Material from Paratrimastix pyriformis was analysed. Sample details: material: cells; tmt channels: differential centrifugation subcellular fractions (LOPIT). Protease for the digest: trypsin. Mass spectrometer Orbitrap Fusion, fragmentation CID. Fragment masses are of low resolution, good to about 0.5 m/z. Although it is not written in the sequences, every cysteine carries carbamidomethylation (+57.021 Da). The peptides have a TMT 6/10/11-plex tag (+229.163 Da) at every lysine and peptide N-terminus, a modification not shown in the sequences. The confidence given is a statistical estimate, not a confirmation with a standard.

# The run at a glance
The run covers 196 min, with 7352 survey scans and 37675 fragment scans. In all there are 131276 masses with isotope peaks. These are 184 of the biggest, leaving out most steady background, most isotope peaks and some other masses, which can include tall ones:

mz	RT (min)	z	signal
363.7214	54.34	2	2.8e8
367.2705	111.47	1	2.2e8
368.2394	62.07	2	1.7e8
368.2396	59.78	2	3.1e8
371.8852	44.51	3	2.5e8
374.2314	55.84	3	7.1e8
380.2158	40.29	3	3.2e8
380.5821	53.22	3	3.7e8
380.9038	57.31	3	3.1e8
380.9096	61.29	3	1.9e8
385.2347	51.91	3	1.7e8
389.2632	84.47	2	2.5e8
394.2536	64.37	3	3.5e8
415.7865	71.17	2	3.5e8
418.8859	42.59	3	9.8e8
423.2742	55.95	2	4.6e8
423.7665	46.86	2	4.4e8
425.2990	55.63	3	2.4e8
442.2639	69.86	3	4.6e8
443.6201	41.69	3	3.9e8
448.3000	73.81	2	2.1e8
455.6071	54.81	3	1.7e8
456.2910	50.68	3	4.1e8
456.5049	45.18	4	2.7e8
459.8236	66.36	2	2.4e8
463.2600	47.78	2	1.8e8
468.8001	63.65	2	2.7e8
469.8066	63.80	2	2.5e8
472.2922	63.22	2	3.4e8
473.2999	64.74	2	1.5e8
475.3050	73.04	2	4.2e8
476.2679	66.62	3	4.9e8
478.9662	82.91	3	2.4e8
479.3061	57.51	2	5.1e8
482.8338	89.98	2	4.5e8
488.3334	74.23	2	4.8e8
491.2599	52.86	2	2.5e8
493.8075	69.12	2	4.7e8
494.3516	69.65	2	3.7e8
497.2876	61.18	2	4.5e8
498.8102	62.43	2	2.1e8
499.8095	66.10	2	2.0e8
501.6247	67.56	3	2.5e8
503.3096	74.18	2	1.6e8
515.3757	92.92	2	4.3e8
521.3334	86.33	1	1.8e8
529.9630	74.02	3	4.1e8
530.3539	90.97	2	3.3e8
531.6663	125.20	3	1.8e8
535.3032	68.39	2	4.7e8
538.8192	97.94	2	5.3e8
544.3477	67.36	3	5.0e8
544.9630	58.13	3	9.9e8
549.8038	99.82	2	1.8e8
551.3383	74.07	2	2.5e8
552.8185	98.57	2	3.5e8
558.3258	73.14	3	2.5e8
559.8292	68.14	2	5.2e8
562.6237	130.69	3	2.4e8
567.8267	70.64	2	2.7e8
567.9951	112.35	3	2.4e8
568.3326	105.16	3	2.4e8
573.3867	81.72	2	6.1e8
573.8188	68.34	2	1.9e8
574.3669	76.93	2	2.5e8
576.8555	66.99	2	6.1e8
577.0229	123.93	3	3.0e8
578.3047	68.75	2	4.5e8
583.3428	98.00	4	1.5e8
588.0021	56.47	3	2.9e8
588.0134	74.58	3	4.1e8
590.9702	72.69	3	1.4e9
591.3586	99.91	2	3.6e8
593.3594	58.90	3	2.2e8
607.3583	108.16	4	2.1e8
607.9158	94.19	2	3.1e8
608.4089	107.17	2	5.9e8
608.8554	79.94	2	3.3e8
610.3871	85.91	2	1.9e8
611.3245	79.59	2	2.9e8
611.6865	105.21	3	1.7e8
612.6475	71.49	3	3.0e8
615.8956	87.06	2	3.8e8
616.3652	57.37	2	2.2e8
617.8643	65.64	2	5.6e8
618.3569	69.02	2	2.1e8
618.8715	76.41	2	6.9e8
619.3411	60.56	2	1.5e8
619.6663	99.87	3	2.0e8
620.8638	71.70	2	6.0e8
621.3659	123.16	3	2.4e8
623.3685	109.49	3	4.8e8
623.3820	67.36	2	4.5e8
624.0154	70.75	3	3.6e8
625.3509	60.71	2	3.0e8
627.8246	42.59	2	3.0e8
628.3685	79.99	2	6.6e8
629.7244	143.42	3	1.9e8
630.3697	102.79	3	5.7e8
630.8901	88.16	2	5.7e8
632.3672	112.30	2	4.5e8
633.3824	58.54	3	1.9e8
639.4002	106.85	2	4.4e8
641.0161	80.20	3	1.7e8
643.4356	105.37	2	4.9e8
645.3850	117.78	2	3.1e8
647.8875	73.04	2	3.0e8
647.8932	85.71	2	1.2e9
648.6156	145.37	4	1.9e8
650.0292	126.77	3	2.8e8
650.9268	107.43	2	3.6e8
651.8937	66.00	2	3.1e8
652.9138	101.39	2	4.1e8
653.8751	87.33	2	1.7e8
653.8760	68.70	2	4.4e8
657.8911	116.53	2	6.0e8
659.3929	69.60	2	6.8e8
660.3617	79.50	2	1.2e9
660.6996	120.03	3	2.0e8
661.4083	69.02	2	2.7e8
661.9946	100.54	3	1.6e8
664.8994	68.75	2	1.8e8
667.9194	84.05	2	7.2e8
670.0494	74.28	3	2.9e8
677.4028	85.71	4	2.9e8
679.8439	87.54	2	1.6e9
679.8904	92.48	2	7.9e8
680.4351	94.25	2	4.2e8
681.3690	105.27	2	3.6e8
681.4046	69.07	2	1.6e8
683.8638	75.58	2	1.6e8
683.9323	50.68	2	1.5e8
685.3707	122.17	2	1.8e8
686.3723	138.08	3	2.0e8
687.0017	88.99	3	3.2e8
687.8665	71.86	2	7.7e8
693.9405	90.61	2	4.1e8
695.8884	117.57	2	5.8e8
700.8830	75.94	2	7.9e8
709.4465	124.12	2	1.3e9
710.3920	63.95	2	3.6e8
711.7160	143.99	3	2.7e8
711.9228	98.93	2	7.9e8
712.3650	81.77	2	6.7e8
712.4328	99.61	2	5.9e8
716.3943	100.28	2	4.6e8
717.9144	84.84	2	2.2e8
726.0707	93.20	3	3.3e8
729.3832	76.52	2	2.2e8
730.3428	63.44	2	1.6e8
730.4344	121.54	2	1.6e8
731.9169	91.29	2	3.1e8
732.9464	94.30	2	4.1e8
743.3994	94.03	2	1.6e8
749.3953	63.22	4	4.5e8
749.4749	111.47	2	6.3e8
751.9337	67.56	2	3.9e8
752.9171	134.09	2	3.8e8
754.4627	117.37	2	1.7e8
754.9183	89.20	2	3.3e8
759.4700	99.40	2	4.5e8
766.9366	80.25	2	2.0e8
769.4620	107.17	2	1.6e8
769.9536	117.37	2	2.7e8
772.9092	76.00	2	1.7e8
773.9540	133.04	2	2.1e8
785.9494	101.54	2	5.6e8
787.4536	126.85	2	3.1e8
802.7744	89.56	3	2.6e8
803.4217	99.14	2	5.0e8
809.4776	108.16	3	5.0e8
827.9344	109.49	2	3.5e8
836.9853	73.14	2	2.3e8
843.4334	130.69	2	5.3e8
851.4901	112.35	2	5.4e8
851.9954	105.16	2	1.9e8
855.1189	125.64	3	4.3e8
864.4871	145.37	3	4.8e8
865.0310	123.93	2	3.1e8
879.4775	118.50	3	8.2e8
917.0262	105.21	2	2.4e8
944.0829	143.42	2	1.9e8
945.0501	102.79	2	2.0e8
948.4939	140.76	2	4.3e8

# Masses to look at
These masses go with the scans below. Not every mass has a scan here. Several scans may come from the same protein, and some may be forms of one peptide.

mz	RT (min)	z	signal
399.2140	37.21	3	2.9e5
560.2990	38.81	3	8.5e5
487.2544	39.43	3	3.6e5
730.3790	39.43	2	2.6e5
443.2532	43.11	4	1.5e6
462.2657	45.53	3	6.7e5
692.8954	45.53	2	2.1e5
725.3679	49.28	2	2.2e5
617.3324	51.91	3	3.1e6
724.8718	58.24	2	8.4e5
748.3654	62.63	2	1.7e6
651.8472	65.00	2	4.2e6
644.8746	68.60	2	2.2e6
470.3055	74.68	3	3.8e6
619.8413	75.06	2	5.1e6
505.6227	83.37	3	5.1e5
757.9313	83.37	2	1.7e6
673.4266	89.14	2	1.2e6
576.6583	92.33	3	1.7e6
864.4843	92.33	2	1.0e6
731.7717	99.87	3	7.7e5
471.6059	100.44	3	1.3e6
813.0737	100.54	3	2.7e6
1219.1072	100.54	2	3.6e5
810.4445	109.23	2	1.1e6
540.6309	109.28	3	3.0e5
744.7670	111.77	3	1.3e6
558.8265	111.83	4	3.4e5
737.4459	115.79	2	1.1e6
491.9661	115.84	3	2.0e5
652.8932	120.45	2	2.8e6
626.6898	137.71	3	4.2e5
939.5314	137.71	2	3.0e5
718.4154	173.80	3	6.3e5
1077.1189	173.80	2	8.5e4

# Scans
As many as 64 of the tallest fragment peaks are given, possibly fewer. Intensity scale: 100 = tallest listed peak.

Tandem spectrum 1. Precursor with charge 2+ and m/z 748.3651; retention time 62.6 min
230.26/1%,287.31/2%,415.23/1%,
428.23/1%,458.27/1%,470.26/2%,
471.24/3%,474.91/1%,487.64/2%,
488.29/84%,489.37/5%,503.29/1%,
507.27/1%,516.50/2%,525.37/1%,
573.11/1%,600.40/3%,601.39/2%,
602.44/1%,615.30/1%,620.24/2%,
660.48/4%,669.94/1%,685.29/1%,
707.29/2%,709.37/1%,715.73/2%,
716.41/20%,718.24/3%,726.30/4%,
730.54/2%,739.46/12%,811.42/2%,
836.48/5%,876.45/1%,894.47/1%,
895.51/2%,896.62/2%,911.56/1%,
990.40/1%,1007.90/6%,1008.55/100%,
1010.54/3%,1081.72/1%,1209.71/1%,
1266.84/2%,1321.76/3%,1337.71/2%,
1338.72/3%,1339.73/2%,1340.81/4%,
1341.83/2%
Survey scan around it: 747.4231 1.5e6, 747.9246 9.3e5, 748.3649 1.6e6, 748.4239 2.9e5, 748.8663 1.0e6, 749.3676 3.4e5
Annotation: y4 488.29; y6 +GD 660.48; b4 620.24; b6 +SE 836.48; b8 +GD 1008.55; b11 +PSE 1321.76; y4-H2O 470.26; y4-NH3 471.24; prec-H2O 2+ 739.46
Possible sequences: {"GYGLSEGDPSER": "very strong, 99%"}
From: Serine protease (PAPYR_8003, A0ABQ8UD34)

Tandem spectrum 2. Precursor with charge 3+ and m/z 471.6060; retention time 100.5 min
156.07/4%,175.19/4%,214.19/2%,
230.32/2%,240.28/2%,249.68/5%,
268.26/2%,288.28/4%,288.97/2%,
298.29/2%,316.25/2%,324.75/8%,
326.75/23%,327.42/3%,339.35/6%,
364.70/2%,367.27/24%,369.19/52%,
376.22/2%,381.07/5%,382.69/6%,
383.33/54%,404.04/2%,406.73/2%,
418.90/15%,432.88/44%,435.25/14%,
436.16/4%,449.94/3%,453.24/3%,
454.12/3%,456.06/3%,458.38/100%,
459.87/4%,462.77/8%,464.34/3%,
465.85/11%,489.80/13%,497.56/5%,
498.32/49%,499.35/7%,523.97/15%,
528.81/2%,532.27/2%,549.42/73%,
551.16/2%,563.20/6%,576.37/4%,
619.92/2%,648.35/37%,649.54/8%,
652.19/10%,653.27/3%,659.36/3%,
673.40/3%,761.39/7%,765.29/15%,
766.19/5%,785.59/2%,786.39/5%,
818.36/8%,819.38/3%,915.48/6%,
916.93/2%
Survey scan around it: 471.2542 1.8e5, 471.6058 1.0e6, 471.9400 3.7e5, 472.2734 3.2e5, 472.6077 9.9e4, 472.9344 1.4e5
Annotation: y1 +R 175.19; y2 +L 288.28; y3 +F 435.25; y4 +N 549.42; y5 +V 648.35; y5 2+ 324.75; y6 +L 761.39; y7 +G 818.36; y8 +P 915.48; y8 2+ 458.38; y9 2+ +M 523.97; b1 +H 367.27; b2 +M 498.32; b4 +PG 652.19; b4 2+ 326.75; b5 +L 765.29; b5 2+ 383.33; b6 2+ +V 432.88; b7 2+ +N 489.80; prec-H2O 3+ 465.85; y3 isotope 436.16; b2 isotope 499.35; y5 isotope 649.54; b4 isotope 653.27; b5 isotope 766.19; y7 isotope 819.38
Possible sequences: {"HMPGLVNFLR": "very strong, 99%"}
From: Uncharacterized protein (PAPYR_4969, A0ABQ8UME4)

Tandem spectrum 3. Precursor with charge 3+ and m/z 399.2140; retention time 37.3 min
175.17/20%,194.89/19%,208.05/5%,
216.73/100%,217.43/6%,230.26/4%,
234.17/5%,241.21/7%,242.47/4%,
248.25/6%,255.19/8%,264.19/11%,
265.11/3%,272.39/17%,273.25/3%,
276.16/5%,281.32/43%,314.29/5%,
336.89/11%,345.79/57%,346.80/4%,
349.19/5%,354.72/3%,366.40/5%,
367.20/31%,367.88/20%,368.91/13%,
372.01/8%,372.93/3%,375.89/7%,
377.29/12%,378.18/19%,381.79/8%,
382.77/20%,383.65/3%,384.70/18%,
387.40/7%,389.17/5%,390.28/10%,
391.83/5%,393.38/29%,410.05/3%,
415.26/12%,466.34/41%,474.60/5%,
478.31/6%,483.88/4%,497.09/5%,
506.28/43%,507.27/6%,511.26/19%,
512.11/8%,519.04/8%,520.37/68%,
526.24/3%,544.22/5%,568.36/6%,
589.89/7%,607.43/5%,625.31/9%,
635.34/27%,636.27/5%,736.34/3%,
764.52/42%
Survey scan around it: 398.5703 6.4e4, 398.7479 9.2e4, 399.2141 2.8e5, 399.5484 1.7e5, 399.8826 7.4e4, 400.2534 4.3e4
Annotation: y1 +R 175.17; y3 2+ +TR 216.73; y4 2+ +E 281.32; y5 2+ +E 345.79; b1 +F 377.29; b2 +E 506.28; b3 +E 635.34; b4 +E 764.52; b4 2+ 382.77; b6 2+ +TR 511.26; y3-NH3 415.26; y4-H2O 2+ 272.39; y5-H2O 2+ 336.89; a2 478.31; a3 607.43; prec-H2O 3+ 393.38; b2 isotope 507.27; b3 isotope 636.27
Possible sequences: {"FEEETRR": "moderate, 80%"}
From: Uncharacterized protein (PAPYR_629, A0ABQ8UZ27), if the peptide is right

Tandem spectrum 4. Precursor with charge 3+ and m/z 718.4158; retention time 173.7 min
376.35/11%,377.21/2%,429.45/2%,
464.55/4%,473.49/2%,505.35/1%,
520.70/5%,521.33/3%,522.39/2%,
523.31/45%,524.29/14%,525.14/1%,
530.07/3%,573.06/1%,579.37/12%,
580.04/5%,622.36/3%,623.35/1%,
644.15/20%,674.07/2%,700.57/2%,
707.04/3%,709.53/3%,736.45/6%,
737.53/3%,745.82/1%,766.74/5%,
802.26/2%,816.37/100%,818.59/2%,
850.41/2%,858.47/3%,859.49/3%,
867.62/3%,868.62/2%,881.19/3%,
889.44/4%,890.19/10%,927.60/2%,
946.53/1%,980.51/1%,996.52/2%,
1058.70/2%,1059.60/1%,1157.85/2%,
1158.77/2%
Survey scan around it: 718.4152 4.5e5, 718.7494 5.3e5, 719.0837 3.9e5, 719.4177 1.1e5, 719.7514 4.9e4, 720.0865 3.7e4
Annotation: y1 +K 376.35; y2 +F 523.31; y3 +V 622.36; y4 +N 736.45; y5 +M 867.62; y6 +E 996.52; b6 858.47; b7 2+ +S 473.49; b9 2+ +LV 579.37; b10 2+ +E 644.15; b11 2+ +M 709.53; b13 2+ +NV 816.37; b14 2+ +F 889.44; y1 isotope 377.21; y2 isotope 524.29; y3 isotope 623.35; y4 isotope 737.53; y5 isotope 868.62
Possible sequences: {"TLETAISLVEMNVFK": "very strong, 99%"}
From: Tail specific protease domain-containing protein (PAPYR_5955, A0ABQ8UNG7)

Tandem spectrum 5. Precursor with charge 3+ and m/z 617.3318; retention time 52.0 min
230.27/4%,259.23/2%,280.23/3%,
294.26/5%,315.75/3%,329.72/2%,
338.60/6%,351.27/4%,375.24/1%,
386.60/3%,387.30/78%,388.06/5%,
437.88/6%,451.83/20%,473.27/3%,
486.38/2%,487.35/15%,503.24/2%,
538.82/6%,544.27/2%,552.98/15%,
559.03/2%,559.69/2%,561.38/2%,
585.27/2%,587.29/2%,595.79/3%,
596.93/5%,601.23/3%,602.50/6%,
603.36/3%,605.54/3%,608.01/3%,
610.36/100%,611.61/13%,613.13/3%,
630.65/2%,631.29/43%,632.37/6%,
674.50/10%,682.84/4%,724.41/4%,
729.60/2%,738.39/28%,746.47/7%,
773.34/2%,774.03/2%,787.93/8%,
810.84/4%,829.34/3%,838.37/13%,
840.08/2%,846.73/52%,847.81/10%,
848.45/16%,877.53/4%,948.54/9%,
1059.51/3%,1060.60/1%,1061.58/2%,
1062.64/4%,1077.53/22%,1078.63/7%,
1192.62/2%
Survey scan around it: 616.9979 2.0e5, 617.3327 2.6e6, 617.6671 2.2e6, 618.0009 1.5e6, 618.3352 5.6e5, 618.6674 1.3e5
Annotation: y5 631.29; y6 +D 746.47; y7 +M 877.53; y8 +A 948.54; y9 +E 1077.53; y10 +D 1192.62; y10 2+ 596.93; b1 2+ +K 294.26; b3 2+ +AD 387.30; b4 2+ +E 451.83; b5 2+ +A 487.35; b6 2+ +M 552.98; b7 2+ +D 610.36; b8 2+ +Q 674.50; b9 2+ +Q 738.39; b10 2+ +V 787.93; b11 2+ +T 838.37; y9-H2O 1059.51; y9-H2O isotope 1060.60; y9 isotope 1078.63
Possible sequences: {"KADEAMDQQVTR": "very strong, 99%"}
From: Uncharacterized protein (PAPYR_4969, A0ABQ8UME4)

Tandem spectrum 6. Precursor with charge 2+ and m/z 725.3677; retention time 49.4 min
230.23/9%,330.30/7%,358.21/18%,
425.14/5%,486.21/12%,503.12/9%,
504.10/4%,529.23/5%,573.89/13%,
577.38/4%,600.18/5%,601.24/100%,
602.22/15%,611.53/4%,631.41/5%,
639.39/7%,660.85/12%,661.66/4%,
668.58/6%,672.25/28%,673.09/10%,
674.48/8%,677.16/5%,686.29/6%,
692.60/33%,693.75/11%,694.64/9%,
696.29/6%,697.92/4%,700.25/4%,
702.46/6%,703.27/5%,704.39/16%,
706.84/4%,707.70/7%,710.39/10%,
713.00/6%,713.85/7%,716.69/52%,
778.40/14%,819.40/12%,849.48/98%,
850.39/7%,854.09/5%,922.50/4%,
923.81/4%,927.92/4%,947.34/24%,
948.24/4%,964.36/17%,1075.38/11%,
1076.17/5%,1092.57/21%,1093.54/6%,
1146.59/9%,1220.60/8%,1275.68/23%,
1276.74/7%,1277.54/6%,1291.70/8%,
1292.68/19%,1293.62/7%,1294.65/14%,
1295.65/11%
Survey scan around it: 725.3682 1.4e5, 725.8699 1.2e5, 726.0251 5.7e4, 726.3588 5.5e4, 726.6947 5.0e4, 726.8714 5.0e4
Annotation: y4 503.12; y5 +Q 631.41; y6 +F 778.40; y7 +A 849.48; y7 2+ 425.14; y8 +D 964.36; y9 +Q 1092.57; b1 +Q 358.21; b2 +Q 486.21; b3 +D 601.24; b4 +A 672.25; b5 +F 819.40; b6 +Q 947.34; b7 +Q 1075.38; b8 +A 1146.59; b9 +E 1275.68; a1 330.30; prec-H2O 2+ 716.69; y4 isotope 504.10; b3 isotope 602.22; b4 isotope 673.09; y7 isotope 850.39; b6 isotope 948.24; y9 isotope 1093.54; b9 isotope 1276.74
Possible sequences: {"QQDAFQQAER": "very strong, 99%"}
From: Uncharacterized protein (PAPYR_629, A0ABQ8UZ27)

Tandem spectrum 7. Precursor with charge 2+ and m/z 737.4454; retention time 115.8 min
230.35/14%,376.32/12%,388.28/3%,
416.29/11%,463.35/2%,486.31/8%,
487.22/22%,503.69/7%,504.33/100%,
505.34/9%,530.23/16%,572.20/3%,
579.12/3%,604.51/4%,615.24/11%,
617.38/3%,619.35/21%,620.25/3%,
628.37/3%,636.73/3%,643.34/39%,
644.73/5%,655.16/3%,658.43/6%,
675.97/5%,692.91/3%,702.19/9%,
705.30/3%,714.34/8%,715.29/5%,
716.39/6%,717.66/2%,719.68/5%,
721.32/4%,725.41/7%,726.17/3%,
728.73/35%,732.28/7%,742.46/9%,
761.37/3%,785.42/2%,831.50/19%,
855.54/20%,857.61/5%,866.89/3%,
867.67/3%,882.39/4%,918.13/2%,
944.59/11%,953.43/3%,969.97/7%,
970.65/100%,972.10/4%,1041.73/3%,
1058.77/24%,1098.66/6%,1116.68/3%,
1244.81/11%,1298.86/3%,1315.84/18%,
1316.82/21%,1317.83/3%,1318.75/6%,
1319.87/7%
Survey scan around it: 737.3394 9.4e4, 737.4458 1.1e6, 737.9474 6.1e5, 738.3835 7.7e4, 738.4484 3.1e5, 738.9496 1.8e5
Annotation: y1 +K 376.32; y2 +Q 504.33; y3 +D 619.35; y5 +VL 831.50; y6 +L 944.59; y7 +N 1058.77; b1 +W 416.29; b2 +N 530.23; b3 +L 643.34; b4 +V 742.46; b5 +L 855.54; b6 +D 970.65; b7 +Q 1098.66; y2-H2O 486.31; y2-NH3 487.22; b4-NH3 725.41; a1 388.28; a3 615.24; prec-H2O 2+ 728.73; y2 isotope 505.34; y3 isotope 620.25
Possible sequences: {"WNLVLDQK": "very strong, 99%"}
From: Glycosyl hydrolase (PAPYR_11776, A0ABQ8U760)

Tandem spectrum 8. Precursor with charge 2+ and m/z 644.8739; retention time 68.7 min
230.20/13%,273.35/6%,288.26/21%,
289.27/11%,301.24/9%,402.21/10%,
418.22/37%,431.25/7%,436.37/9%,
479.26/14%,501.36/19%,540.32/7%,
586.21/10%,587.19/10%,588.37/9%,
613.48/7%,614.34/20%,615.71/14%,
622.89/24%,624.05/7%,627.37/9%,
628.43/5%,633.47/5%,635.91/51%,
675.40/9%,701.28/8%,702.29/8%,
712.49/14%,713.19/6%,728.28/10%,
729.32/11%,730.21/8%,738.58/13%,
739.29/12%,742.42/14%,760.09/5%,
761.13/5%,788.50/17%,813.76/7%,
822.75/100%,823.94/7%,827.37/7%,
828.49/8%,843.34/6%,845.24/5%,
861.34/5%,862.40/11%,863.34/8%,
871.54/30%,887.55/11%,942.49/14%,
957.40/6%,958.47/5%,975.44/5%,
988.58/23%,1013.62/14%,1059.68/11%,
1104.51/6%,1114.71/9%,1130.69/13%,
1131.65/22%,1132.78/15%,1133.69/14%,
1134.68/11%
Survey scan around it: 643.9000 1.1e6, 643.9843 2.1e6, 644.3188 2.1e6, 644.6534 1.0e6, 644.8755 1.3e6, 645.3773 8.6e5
Annotation: y4 418.22; y6 +QE 675.40; y7 +L 788.50; y8 +V 887.55; y9 +T 988.58; b1 +A 301.24; b2 +T 402.21; b3 +V 501.36; b4 +L 614.34; b5 +Q 742.42; b6 +E 871.54; b7 +A 942.49; b8 +A 1013.62; b9 +T 1114.71; a1 273.35; prec-H2O 2+ 635.91
Possible sequences: {"ATVLQEAATR": "very strong, 99%"}
From: Uncharacterized protein (PAPYR_629, A0ABQ8UZ27)

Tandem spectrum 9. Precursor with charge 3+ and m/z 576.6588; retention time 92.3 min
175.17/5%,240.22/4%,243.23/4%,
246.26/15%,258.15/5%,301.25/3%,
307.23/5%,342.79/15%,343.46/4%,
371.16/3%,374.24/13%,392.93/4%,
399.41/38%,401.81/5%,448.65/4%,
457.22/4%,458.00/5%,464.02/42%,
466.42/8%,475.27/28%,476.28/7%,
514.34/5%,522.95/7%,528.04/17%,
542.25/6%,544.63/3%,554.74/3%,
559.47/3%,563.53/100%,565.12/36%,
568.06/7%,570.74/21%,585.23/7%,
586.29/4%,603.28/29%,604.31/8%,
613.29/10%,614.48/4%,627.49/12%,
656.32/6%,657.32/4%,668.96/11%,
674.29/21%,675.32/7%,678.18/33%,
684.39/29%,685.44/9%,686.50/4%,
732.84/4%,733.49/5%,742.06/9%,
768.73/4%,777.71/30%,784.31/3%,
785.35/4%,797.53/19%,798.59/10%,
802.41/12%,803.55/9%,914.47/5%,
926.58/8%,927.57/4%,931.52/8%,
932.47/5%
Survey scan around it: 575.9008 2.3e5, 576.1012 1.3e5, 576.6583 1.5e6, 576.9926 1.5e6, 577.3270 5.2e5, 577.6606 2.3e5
Annotation: y1 +R 175.17; y2 +A 246.26; y3 +Q 374.24; y4 +T 475.27; y5 +Q 603.28; y6 +A 674.29; y7 +Q 802.41; y7 2+ 401.81; y8 +E 931.52; y8 2+ 466.42; y9 2+ +L 522.95; b1 +A 301.25; b3 +LQ 542.25; b4 +A 613.29; b5 +A 684.39; b5 2+ 342.79; b6 +L 797.53; b6 2+ 399.41; b7 +E 926.58; b7 2+ 464.02; b8 2+ +Q 528.04; b9 2+ +A 563.53; b10 2+ +Q 627.49; b11 2+ +T 678.18; b12 2+ +Q 742.06; b13 2+ +A 777.71; y6-H2O 656.32; y7-NH3 785.35; y8-NH3 914.47; b11-H2O 2+ 668.96; prec-H2O 3+ 570.74; y4 isotope 476.28; y5 isotope 604.31; b4 isotope 614.48; y6 isotope 675.32; b5 isotope 685.44; b6 isotope 798.59; b7 isotope 927.57; y8 isotope 932.47
Possible sequences: {"ALQAALEQAQTQAR": "very strong, 99%"}
From: Uncharacterized protein (PAPYR_4969, A0ABQ8UME4)

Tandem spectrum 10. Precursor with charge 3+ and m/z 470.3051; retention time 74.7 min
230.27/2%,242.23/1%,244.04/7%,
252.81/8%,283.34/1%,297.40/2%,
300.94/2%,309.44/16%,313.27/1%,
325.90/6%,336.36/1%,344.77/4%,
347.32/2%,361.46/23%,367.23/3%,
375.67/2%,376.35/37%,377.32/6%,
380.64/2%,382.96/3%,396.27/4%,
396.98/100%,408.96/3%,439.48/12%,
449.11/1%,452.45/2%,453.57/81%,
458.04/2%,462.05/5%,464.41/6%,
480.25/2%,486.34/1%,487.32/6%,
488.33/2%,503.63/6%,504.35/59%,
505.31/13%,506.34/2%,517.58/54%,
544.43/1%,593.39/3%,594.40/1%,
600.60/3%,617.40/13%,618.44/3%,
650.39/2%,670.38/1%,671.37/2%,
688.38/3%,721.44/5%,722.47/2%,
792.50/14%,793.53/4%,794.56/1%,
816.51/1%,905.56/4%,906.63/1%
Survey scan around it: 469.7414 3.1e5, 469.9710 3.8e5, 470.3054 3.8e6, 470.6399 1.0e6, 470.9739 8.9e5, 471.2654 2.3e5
Annotation: y1 +K 376.35; y2 +Q 504.35; y2 2+ 252.81; y3 +L 617.40; y3 2+ 309.44; y4 +A 688.38; y4 2+ 344.77; b1 +H 367.23; b5 721.44; b5 2+ 361.46; b6 +A 792.50; b6 2+ 396.98; b7 +L 905.56; b7 2+ 453.57; b8 2+ +Q 517.58; y2-NH3 487.32; y1 isotope 377.32; y2-NH3 isotope 488.33; y2 isotope 505.31; y3 isotope 618.44; b5 isotope 722.47; b6 isotope 793.53; b7 isotope 906.63
Possible sequences: {"HAALVALQK": "very weak, 25%"}

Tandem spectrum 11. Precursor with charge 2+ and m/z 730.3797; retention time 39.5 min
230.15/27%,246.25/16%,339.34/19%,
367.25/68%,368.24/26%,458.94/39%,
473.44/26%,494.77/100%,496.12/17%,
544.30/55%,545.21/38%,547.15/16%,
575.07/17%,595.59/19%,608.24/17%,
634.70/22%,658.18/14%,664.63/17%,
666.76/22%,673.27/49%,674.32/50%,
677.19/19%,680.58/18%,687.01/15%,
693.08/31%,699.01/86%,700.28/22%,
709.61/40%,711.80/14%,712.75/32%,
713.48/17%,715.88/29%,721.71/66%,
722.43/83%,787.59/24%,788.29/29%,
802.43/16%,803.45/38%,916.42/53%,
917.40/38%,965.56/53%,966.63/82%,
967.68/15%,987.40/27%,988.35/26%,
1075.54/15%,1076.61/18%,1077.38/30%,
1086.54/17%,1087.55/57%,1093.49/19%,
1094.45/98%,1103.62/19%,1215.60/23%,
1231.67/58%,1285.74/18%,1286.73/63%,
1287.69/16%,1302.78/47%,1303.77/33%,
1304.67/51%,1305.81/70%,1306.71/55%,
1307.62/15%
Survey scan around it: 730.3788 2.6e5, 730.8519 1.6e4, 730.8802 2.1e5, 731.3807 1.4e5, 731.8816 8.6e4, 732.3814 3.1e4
Annotation: y2 +AR 246.25; y5 +AVQ 544.30; y6 +E 673.27; y7 +E 802.43; y8 +Y 965.56; y9 +Q 1093.49; y9 2+ 547.15; b1 +H 367.25; b5 916.42; b5 2+ 458.94; b6 +A 987.40; b7 +V 1086.54; b9 +QA 1285.74; y9-H2O 1075.54; a1 339.34; prec-H2O 2+ 721.71; b5 isotope 917.40
Possible sequences: {"HQYEEAVQAR": "very strong, 99%"}
From: Uncharacterized protein (PAPYR_629, A0ABQ8UZ27)

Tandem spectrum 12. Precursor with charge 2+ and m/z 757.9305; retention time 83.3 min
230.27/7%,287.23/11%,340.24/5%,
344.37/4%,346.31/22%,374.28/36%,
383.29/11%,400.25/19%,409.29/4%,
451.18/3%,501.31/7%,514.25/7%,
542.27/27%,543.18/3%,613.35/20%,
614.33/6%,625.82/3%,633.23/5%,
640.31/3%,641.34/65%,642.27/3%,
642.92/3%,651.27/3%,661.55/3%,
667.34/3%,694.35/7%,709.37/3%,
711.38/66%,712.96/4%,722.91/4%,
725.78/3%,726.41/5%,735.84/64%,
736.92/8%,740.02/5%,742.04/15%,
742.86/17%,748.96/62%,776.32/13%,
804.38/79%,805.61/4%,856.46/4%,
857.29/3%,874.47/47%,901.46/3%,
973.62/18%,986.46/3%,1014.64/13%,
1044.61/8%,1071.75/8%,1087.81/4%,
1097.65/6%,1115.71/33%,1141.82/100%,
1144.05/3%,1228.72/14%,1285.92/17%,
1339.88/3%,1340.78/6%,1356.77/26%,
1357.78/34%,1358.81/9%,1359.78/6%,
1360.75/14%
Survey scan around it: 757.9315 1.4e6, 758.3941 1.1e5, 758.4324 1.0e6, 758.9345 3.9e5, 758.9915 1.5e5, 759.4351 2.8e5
Annotation: y4 400.25; y5 +T 501.31; y7 +PL 711.38; y8 +Y 874.47; y9 +V 973.62; y10 +A 1044.61; y11 +P 1141.82; y12 +S 1228.72; b1 +G 287.23; b2 +S 374.28; b4 +PA 542.27; b5 +V 641.34; b6 +Y 804.38; b7 +P 901.46; b8 +L 1014.64; b9 +T 1115.71; b12 +PAG 1340.78; y4-NH3 383.29; y7-NH3 694.35; y8-H2O 856.46; b9-H2O 1097.65; a2 346.31; a5 613.35; prec-H2O 2+ 748.96; b4 isotope 543.18; b5 isotope 642.27
Possible sequences: {"GSPAVYPLTPAGR": "very strong, 99%"}
From: Uncharacterized protein (PAPYR_4969, A0ABQ8UME4)

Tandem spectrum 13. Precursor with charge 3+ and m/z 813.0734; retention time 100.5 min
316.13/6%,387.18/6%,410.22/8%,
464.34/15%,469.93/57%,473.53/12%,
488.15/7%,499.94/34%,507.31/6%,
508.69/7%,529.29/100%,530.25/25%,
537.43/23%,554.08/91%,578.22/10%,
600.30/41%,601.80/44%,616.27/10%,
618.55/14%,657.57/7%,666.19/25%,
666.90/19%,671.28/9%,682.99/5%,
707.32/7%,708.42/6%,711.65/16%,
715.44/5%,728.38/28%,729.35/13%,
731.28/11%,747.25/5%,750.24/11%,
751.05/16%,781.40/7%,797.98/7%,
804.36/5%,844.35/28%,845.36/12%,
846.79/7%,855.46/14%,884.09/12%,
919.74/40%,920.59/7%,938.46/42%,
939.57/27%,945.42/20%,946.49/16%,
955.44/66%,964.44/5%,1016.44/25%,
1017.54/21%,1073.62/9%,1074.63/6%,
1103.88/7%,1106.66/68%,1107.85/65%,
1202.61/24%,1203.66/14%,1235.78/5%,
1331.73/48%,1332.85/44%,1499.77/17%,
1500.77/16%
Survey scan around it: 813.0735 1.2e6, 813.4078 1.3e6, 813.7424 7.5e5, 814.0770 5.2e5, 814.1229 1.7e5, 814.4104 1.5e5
Annotation: y5 529.29; y6 +A 600.30; y7 +A 671.28; y8 +G 728.38; y10 +PL 938.46; y10 2+ 469.93; y12 +PA 1106.66; y12 2+ 554.08; y13 +E 1235.78; y13 2+ 618.55; y14 2+ +E 682.99; y15 2+ +G 711.65; y16 2+ +A 747.25; b4 616.27; b5 +D 731.28; b6 +L 844.35; b7 +T 945.42; b7 2+ 473.53; b8 +A 1016.44; b9 +G 1073.62; b9 2+ 537.43; b10 +E 1202.61; b10 2+ 601.80; b11 +E 1331.73; b11 2+ 666.19; b13 +PA 1499.77; b13 2+ 750.24; b15 2+ +PL 855.46; b16 2+ +G 884.09; b17 2+ +A 919.74; b18 2+ +A 955.44; b21 2+ +PAE 1103.88; b11-H2O 2+ 657.57; y5 isotope 530.25; y8 isotope 729.35; b6 isotope 845.36; y10 isotope 939.57; b7 isotope 946.49; b9 isotope 1074.63; b10 isotope 1203.66; b11 isotope 1332.85; b13 isotope 1500.77
Possible sequences: {"DEAADLTAGEEPAPLGAAPAEGR": "very strong, 99%"}
From: Uncharacterized protein (PAPYR_4969, A0ABQ8UME4)

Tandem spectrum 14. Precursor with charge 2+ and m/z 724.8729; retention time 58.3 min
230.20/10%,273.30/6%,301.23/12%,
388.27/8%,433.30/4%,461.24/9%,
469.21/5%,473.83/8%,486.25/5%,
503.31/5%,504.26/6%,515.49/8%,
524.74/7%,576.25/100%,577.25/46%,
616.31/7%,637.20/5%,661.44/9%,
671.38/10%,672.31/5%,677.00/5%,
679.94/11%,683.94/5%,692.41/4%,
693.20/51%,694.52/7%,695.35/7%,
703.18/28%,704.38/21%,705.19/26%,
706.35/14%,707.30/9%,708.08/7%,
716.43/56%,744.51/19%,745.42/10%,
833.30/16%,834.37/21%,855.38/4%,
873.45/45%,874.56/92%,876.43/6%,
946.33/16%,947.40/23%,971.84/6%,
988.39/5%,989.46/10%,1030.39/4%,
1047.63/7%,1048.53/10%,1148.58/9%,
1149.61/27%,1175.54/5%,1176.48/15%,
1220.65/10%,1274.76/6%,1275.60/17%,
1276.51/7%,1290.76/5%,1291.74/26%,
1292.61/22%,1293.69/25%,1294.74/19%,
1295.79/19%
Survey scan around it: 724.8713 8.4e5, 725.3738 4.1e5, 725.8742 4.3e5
Annotation: y4 503.31; y5 +L 616.31; y6 +Q 744.51; y7 +E 873.45; y8 +D 988.39; y9 +C 1148.58; b1 +A 301.23; b2 +C 461.24; b3 +D 576.25; b4 +E 705.19; b5 +Q 833.30; b6 +L 946.33; b7 +T 1047.63; b8 +Q 1175.54; b9 +V 1274.76; y4-NH3 486.25; y7-H2O 855.38; b7-NH3 1030.39; a1 273.30; a2 433.30; b3 isotope 577.25; b4 isotope 706.35; y6 isotope 745.42
Possible sequences: {"ACDEQLTQVR": "very strong, 99%"}
From: Uncharacterized protein (PAPYR_629, A0ABQ8UZ27)

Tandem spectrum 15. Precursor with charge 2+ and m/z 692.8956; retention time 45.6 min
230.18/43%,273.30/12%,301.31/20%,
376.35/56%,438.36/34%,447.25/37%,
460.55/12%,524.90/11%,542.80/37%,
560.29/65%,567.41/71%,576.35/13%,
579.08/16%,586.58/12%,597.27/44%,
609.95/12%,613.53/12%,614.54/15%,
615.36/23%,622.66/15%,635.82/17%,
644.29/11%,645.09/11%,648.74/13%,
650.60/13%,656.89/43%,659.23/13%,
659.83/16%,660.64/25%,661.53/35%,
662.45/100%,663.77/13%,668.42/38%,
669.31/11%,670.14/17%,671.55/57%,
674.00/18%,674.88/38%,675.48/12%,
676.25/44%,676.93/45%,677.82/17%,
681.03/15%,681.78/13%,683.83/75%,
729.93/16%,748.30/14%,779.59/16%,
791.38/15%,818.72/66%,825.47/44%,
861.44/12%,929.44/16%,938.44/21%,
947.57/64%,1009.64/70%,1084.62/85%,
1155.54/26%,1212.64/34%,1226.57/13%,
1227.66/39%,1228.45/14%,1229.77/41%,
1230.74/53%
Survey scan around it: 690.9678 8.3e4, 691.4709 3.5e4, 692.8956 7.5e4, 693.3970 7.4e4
Annotation: y1 +K 376.35; y2 +A 447.25; y5 +EEL 818.72; y6 +E 947.57; y7 +H 1084.62; y7 2+ 542.80; b1 +A 301.31; b2 +H 438.36; b3 +E 567.41; b5 +EE 825.47; b6 +L 938.44; b7 +A 1009.64; a1 273.30; prec-H2O 2+ 683.83
Possible sequences: {"AHEEELAK": "very strong, 99%"}
From: Uncharacterized protein (PAPYR_629, A0ABQ8UZ27)

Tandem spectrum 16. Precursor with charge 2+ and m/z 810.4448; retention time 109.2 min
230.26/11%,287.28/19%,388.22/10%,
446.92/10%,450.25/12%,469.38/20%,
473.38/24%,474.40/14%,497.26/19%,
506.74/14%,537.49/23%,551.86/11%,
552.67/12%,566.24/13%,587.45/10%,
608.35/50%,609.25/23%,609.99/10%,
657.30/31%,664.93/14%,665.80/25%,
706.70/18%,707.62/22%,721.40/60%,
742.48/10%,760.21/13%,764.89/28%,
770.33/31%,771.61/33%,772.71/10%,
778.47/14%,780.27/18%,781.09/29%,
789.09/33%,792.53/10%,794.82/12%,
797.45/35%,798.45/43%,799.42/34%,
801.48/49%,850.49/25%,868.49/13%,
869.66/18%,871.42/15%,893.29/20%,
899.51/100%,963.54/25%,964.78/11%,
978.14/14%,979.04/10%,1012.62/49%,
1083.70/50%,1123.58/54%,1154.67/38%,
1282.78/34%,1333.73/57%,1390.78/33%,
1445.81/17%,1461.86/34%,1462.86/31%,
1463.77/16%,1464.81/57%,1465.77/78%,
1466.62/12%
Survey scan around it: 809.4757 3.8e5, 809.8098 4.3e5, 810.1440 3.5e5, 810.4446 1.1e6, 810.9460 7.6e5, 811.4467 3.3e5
Annotation: y5 608.35; y6 +L 721.40; y7 +E 850.49; y8 +L 963.54; y9 +C 1123.58; y11 +PI 1333.73; b1 +G 287.28; b3 +PI 497.26; b4 +C 657.30; b5 +L 770.33; b6 +E 899.51; b7 +L 1012.62; b8 +A 1083.70; b9 +A 1154.67; b10 +Q 1282.78; b11 +Y 1445.81; y10-H2O 2+ 609.99; a3 469.38; a5 742.48; prec-H2O 2+ 801.48; y5 isotope 609.25
Possible sequences: {"GPICLELAAQYR": "very strong, 99%"}
From: Eukaryotic peptide chain release factor GTP-binding subunit ERF3A (PAPYR_1343, A0ABQ8USP8)

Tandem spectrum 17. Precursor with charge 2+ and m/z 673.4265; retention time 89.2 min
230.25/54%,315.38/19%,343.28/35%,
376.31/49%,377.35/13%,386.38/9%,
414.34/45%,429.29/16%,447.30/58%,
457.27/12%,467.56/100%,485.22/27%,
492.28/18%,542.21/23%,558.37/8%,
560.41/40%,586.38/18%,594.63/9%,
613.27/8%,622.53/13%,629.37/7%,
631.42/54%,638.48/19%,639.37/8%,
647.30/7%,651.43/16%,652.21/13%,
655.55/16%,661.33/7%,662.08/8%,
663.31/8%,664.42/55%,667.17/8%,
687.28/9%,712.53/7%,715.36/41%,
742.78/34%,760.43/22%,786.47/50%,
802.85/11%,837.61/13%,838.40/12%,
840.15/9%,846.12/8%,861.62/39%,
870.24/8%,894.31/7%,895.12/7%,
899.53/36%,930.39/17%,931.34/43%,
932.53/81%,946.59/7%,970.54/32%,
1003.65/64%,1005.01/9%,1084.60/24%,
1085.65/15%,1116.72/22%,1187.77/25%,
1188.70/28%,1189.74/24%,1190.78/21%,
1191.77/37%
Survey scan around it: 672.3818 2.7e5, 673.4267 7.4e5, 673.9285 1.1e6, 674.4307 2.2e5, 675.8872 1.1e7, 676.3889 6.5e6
Annotation: y1 +K 376.31; y2 +A 447.30; y3 +L 560.41; y4 +A 631.42; y5 +E 760.43; y6 +T 861.62; y7 +A 932.53; y8 +A 1003.65; b1 +L 343.28; b2 +A 414.34; b3 +A 485.22; b4 +T 586.38; b5 +E 715.36; b6 +A 786.47; b7 +L 899.53; b8 +A 970.54; y2-H2O 429.29; a1 315.38; a2 386.38; a3 457.27; a4 558.37; prec-H2O 2+ 664.42; y1 isotope 377.35
Possible sequences: {"LAATEALAK": "very strong, 99%"}
From: Uncharacterized protein (PAPYR_629, A0ABQ8UZ27)

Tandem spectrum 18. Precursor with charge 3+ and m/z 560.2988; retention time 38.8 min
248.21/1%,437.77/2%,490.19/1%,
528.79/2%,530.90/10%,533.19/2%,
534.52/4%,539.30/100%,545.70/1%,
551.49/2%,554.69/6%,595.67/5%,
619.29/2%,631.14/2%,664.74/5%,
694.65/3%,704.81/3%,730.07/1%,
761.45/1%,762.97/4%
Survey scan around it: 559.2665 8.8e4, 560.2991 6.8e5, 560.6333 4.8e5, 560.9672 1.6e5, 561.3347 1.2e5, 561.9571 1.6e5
Annotation: y5 619.29; b6 2+ 530.90; b7 2+ +E 595.67; b9 2+ +AM[Oxidation] 704.81; prec-H2O 3+ 554.69
Possible sequences: {"KGTEADEAM[Oxidation]PR": "strong, 90%"}
From: RNA-binding protein 28 (PAPYR_408, A0ABQ8UX37)

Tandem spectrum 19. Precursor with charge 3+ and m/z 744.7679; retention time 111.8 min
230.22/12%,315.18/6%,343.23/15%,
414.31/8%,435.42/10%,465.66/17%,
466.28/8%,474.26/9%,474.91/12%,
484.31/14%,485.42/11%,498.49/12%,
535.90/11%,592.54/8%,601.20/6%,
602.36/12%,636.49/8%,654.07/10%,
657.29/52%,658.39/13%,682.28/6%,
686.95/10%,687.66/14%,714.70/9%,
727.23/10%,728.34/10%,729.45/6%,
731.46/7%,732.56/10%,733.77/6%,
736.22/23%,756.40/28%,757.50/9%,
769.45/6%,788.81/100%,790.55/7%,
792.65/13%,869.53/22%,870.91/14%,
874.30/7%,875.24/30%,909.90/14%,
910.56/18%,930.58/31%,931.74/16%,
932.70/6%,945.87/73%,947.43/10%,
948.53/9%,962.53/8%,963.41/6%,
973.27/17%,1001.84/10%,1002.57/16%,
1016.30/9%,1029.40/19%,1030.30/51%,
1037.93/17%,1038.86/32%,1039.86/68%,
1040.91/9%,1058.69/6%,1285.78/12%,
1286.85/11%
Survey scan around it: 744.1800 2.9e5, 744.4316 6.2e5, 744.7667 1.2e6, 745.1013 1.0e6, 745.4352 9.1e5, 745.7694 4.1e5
Annotation: y4 484.31; y8 2+ 474.26; y12 2+ 602.36; y13 2+ +C 682.28; y15 2+ +VL 788.81; y17 2+ +GD 874.30; y18 2+ +A 909.90; y19 2+ +A 945.87; b1 +I 343.23; b2 +A 414.31; b5 +AGD 657.29; b6 +V 756.40; b7 +L 869.53; b7 2+ 435.42; b12 1285.78; b16 2+ 875.24; b18 2+ +PV 973.27; y4-H2O 466.28; y8-NH3 930.58; b14-H2O 2+ 731.46; a1 315.18; b8 or b19 2+ 1029.40; b5 isotope 658.39; b6 isotope 757.50; y8-NH3 isotope 931.74; b12 isotope 1286.85
Possible sequences: {"IAAGDVLCGAGAPPIRPVLR": "very strong, 99%"}
From: Eukaryotic peptide chain release factor GTP-binding subunit ERF3A (PAPYR_1343, A0ABQ8USP8)

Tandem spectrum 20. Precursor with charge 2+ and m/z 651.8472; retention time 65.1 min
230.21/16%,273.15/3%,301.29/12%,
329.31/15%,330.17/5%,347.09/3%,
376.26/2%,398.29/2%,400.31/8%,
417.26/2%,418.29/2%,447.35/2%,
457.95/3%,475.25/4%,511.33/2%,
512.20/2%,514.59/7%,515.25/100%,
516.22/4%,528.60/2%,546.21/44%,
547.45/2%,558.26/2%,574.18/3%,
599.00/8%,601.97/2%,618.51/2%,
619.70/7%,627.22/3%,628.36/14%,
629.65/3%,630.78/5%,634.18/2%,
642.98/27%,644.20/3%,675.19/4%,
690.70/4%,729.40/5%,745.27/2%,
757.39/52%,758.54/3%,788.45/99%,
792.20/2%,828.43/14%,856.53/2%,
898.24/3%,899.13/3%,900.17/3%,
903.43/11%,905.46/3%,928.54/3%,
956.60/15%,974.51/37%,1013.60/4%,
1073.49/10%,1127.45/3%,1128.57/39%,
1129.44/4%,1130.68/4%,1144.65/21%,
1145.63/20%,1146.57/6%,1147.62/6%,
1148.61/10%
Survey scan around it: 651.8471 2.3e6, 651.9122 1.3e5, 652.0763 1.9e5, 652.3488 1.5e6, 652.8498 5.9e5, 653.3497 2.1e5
Annotation: y3 +GDR 347.09; y4 +Q 475.25; y5 +A 546.21; y7 +LE 788.45; y8 +D 903.43; y9 +A 974.51; b1 +V 329.31; b2 +A 400.31; b3 +D 515.25; b4 +L 628.36; b5 +E 757.39; b6 +A 828.43; b7 +Q 956.60; b8 +G 1013.60; b9 +D 1128.57; y2-NH3 273.15; a1 301.29; a5 729.40; a7 928.54; prec-H2O 2+ 642.98; b3 isotope 516.22; b5 isotope 758.54; b9 isotope 1129.44
Possible sequences: {"VADLEAQGDR": "very strong, 99%"}
From: Uncharacterized protein (PAPYR_4969, A0ABQ8UME4)

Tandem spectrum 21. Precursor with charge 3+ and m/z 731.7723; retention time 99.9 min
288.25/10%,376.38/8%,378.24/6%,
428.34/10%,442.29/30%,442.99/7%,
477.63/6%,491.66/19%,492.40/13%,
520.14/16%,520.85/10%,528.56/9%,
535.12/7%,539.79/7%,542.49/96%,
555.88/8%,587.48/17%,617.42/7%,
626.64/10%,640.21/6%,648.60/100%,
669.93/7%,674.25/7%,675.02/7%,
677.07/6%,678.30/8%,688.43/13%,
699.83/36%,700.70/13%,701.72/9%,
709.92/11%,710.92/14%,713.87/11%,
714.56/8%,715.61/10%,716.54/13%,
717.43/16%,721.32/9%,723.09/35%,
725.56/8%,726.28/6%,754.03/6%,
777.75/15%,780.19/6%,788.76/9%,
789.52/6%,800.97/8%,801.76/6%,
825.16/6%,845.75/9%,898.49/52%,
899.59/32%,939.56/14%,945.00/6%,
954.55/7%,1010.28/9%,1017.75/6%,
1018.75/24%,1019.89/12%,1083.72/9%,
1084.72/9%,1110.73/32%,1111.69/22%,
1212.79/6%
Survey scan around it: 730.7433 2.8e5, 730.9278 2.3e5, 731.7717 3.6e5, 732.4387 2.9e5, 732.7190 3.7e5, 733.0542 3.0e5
Annotation: y2 +LR 288.25; y5 +ISE 617.42; y6 +A 688.43; y8 +PI 898.49; y10 +PD 1110.73; y10 2+ 555.88; b1 +K 587.48; b3 2+ +PA 378.24; b4 2+ +Q 442.29; b6 +VT 1083.72; b6 2+ 542.49; b8 2+ +PD 648.60; b12 2+ 845.75; b15 2+ +SEL 1010.28; y13-H2O 2+ 710.92; b11-H2O 2+ 780.19; y8 isotope 899.59; y10 isotope 1111.69
Possible sequences: {"KPAQVTPDPIAISELR": "very strong, 99%"}
From: Cilia- and flagella-associated protein 157 (PAPYR_6818, A0ABQ8UEL0)

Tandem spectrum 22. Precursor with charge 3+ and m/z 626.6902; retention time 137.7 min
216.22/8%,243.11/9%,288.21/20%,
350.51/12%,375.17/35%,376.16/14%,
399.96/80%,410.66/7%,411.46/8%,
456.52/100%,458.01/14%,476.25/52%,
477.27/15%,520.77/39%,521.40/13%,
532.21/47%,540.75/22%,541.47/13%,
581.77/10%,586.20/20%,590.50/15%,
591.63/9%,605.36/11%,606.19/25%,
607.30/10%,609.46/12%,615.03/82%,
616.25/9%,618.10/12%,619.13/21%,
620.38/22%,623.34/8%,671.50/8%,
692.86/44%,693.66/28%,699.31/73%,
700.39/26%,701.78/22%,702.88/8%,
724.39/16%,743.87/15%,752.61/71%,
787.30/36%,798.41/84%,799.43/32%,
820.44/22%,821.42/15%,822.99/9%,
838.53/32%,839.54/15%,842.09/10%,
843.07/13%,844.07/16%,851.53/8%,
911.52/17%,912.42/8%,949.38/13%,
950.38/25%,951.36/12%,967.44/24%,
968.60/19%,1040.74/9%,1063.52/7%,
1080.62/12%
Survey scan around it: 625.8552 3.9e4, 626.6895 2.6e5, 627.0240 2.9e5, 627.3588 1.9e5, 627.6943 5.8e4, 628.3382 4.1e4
Annotation: y2 +LR 288.21; y3 +S 375.17; y4 +T 476.25; y5 +F 623.34; y6 +T 724.39; y7 +N 838.53; y8 +E 967.44; y9 +L 1080.62; y9 2+ 540.75; y10 2+ +V 590.50; b4 586.20; b5 +I 699.31; b6 +V 798.41; b7 +L 911.52; b7 2+ 456.52; b8 2+ +E 520.77; b12 2+ 752.61; y7-H2O 2+ 410.66; y8-H2O 949.38; y8-NH3 950.38; y9-NH3 1063.52; b11-H2O 2+ 692.86; b11 2+ or y13-H2O 2+ 701.78; y4 isotope 477.27; b5 isotope 700.39; b6 isotope 799.43; y7 isotope 839.54; b7 isotope 912.42; y8-NH3 isotope 951.36; y8 isotope 968.60
Possible sequences: {"EVAGIVLENTFTSLR": "very strong, 99%"}
From: Serine protease (PAPYR_8003, A0ABQ8UD34)

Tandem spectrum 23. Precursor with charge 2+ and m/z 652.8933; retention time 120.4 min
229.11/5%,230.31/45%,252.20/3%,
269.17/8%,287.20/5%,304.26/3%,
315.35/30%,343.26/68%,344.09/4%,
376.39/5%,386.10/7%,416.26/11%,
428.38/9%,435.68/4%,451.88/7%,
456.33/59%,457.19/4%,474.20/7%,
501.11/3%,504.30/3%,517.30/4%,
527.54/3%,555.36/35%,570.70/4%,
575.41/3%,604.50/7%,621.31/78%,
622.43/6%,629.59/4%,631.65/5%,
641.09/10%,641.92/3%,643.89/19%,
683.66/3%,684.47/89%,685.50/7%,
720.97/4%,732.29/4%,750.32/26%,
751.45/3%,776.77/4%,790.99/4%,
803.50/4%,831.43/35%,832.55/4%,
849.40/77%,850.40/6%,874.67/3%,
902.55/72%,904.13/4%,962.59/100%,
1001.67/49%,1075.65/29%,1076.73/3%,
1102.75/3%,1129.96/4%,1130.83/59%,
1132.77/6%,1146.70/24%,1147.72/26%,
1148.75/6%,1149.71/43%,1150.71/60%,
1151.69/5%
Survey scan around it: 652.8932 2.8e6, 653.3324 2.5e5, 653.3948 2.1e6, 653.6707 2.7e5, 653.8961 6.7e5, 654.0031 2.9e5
Annotation: y2 +ER 304.26; y4 +AV 474.20; y5 +F 621.31; y6 +E 750.32; y7 +V 849.40; y8 +I 962.59; b1 +L 343.26; b2 +I 456.33; b3 +V 555.36; b4 +E 684.47; b5 +F 831.43; b6 +A 902.55; b7 +V 1001.67; y2-NH3 287.20; y3-NH3 386.10; y6-H2O 732.29; y7-H2O 2+ 416.26; a1 315.35; a2 428.38; a3 527.54; a5 803.50; prec-H2O 2+ 643.89; y5 isotope 622.43; b4 isotope 685.50; y6 isotope 751.45; b5 isotope 832.55; y7 isotope 850.40
Possible sequences: {"LIVEFAVER": "very strong, 99%"}
From: RNA-binding protein 28 (PAPYR_408, A0ABQ8UX37)

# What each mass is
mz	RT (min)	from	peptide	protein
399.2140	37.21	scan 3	FEEETRR (uncertain)	Uncharacterized protein (A0ABQ8UZ27), if the peptide is right
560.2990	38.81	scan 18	KGTEADEAM[Oxidation]PR	RNA-binding protein 28 (A0ABQ8UX37)
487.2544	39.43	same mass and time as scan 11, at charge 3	HQYEEAVQAR	Uncharacterized protein (A0ABQ8UZ27)
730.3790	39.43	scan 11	HQYEEAVQAR	Uncharacterized protein (A0ABQ8UZ27)
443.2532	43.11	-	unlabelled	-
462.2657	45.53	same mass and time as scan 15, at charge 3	AHEEELAK	Uncharacterized protein (A0ABQ8UZ27)
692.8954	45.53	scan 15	AHEEELAK	Uncharacterized protein (A0ABQ8UZ27)
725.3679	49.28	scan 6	QQDAFQQAER	Uncharacterized protein (A0ABQ8UZ27)
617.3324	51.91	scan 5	KADEAMDQQVTR	Uncharacterized protein (A0ABQ8UME4)
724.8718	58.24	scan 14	ACDEQLTQVR	Uncharacterized protein (A0ABQ8UZ27)
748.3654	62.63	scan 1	GYGLSEGDPSER	Serine protease (A0ABQ8UD34)
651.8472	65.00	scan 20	VADLEAQGDR	Uncharacterized protein (A0ABQ8UME4)
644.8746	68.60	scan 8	ATVLQEAATR	Uncharacterized protein (A0ABQ8UZ27)
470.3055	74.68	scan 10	HAALVALQK (only a guess)	-
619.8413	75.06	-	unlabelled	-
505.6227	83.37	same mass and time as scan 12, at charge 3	GSPAVYPLTPAGR	Uncharacterized protein (A0ABQ8UME4)
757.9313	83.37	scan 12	GSPAVYPLTPAGR	Uncharacterized protein (A0ABQ8UME4)
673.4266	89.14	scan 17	LAATEALAK	Uncharacterized protein (A0ABQ8UZ27)
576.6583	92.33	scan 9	ALQAALEQAQTQAR	Uncharacterized protein (A0ABQ8UME4)
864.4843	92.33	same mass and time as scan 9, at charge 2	ALQAALEQAQTQAR	Uncharacterized protein (A0ABQ8UME4)
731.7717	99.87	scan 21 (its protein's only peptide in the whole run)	KPAQVTPDPIAISELR	Cilia- and flagella-associated protein 157 (A0ABQ8UEL0) (rests on one peptide)
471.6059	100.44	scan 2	HMPGLVNFLR	Uncharacterized protein (A0ABQ8UME4)
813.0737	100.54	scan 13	DEAADLTAGEEPAPLGAAPAEGR	Uncharacterized protein (A0ABQ8UME4)
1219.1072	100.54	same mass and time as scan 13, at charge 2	DEAADLTAGEEPAPLGAAPAEGR	Uncharacterized protein (A0ABQ8UME4)
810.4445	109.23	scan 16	GPICLELAAQYR	Eukaryotic peptide chain release factor GTP-binding subunit ERF3A (A0ABQ8USP8)
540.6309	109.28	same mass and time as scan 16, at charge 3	GPICLELAAQYR	Eukaryotic peptide chain release factor GTP-binding subunit ERF3A (A0ABQ8USP8)
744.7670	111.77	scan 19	IAAGDVLCGAGAPPIRPVLR	Eukaryotic peptide chain release factor GTP-binding subunit ERF3A (A0ABQ8USP8)
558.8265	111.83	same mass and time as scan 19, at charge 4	IAAGDVLCGAGAPPIRPVLR	Eukaryotic peptide chain release factor GTP-binding subunit ERF3A (A0ABQ8USP8)
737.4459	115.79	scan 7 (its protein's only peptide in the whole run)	WNLVLDQK	Glycosyl hydrolase (A0ABQ8U760) (rests on one peptide)
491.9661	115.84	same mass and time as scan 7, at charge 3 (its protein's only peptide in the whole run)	WNLVLDQK	Glycosyl hydrolase (A0ABQ8U760) (rests on one peptide)
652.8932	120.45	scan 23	LIVEFAVER	RNA-binding protein 28 (A0ABQ8UX37)
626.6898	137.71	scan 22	EVAGIVLENTFTSLR	Serine protease (A0ABQ8UD34)
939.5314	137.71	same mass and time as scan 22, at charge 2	EVAGIVLENTFTSLR	Serine protease (A0ABQ8UD34)
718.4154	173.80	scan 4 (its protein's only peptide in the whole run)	TLETAISLVEMNVFK	Tail specific protease domain-containing protein (A0ABQ8UNG7) (rests on one peptide)
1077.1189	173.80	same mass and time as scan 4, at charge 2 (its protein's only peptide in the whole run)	TLETAISLVEMNVFK	Tail specific protease domain-containing protein (A0ABQ8UNG7) (rests on one peptide)

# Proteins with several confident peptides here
- Scans 1 and 22: 2 peptides of Serine protease (PAPYR_8003, A0ABQ8UD34). These scans cover residues 113-124 and 170-184 of its 290 residues.
- Scans 2, 5, 9, 12, 13 and 20: 6 peptides of Uncharacterized protein (PAPYR_4969, A0ABQ8UME4). These scans cover residues 525-537, 840-849, 1004-1029, 1154-1176 and 1219-1228 of its 1233 residues.
- Scans 6, 8, 11, 14, 15 and 17: 6 peptides of Uncharacterized protein (PAPYR_629, A0ABQ8UZ27). These scans cover residues 330-338, 995-1004, 1658-1665, 2513-2522, 2706-2715 and 3110-3119 of its 3689 residues. Scan 3 may belong here too.
- Scans 16 and 19: 2 peptides of Eukaryotic peptide chain release factor GTP-binding subunit ERF3A (PAPYR_1343, A0ABQ8USP8). These scans cover residues 527-546 and 614-625 of its 649 residues.
- Scans 18 and 23: 2 peptides of RNA-binding protein 28 (PAPYR_408, A0ABQ8UX37). These scans cover residues 418-426 and 512-522 of its 543 residues.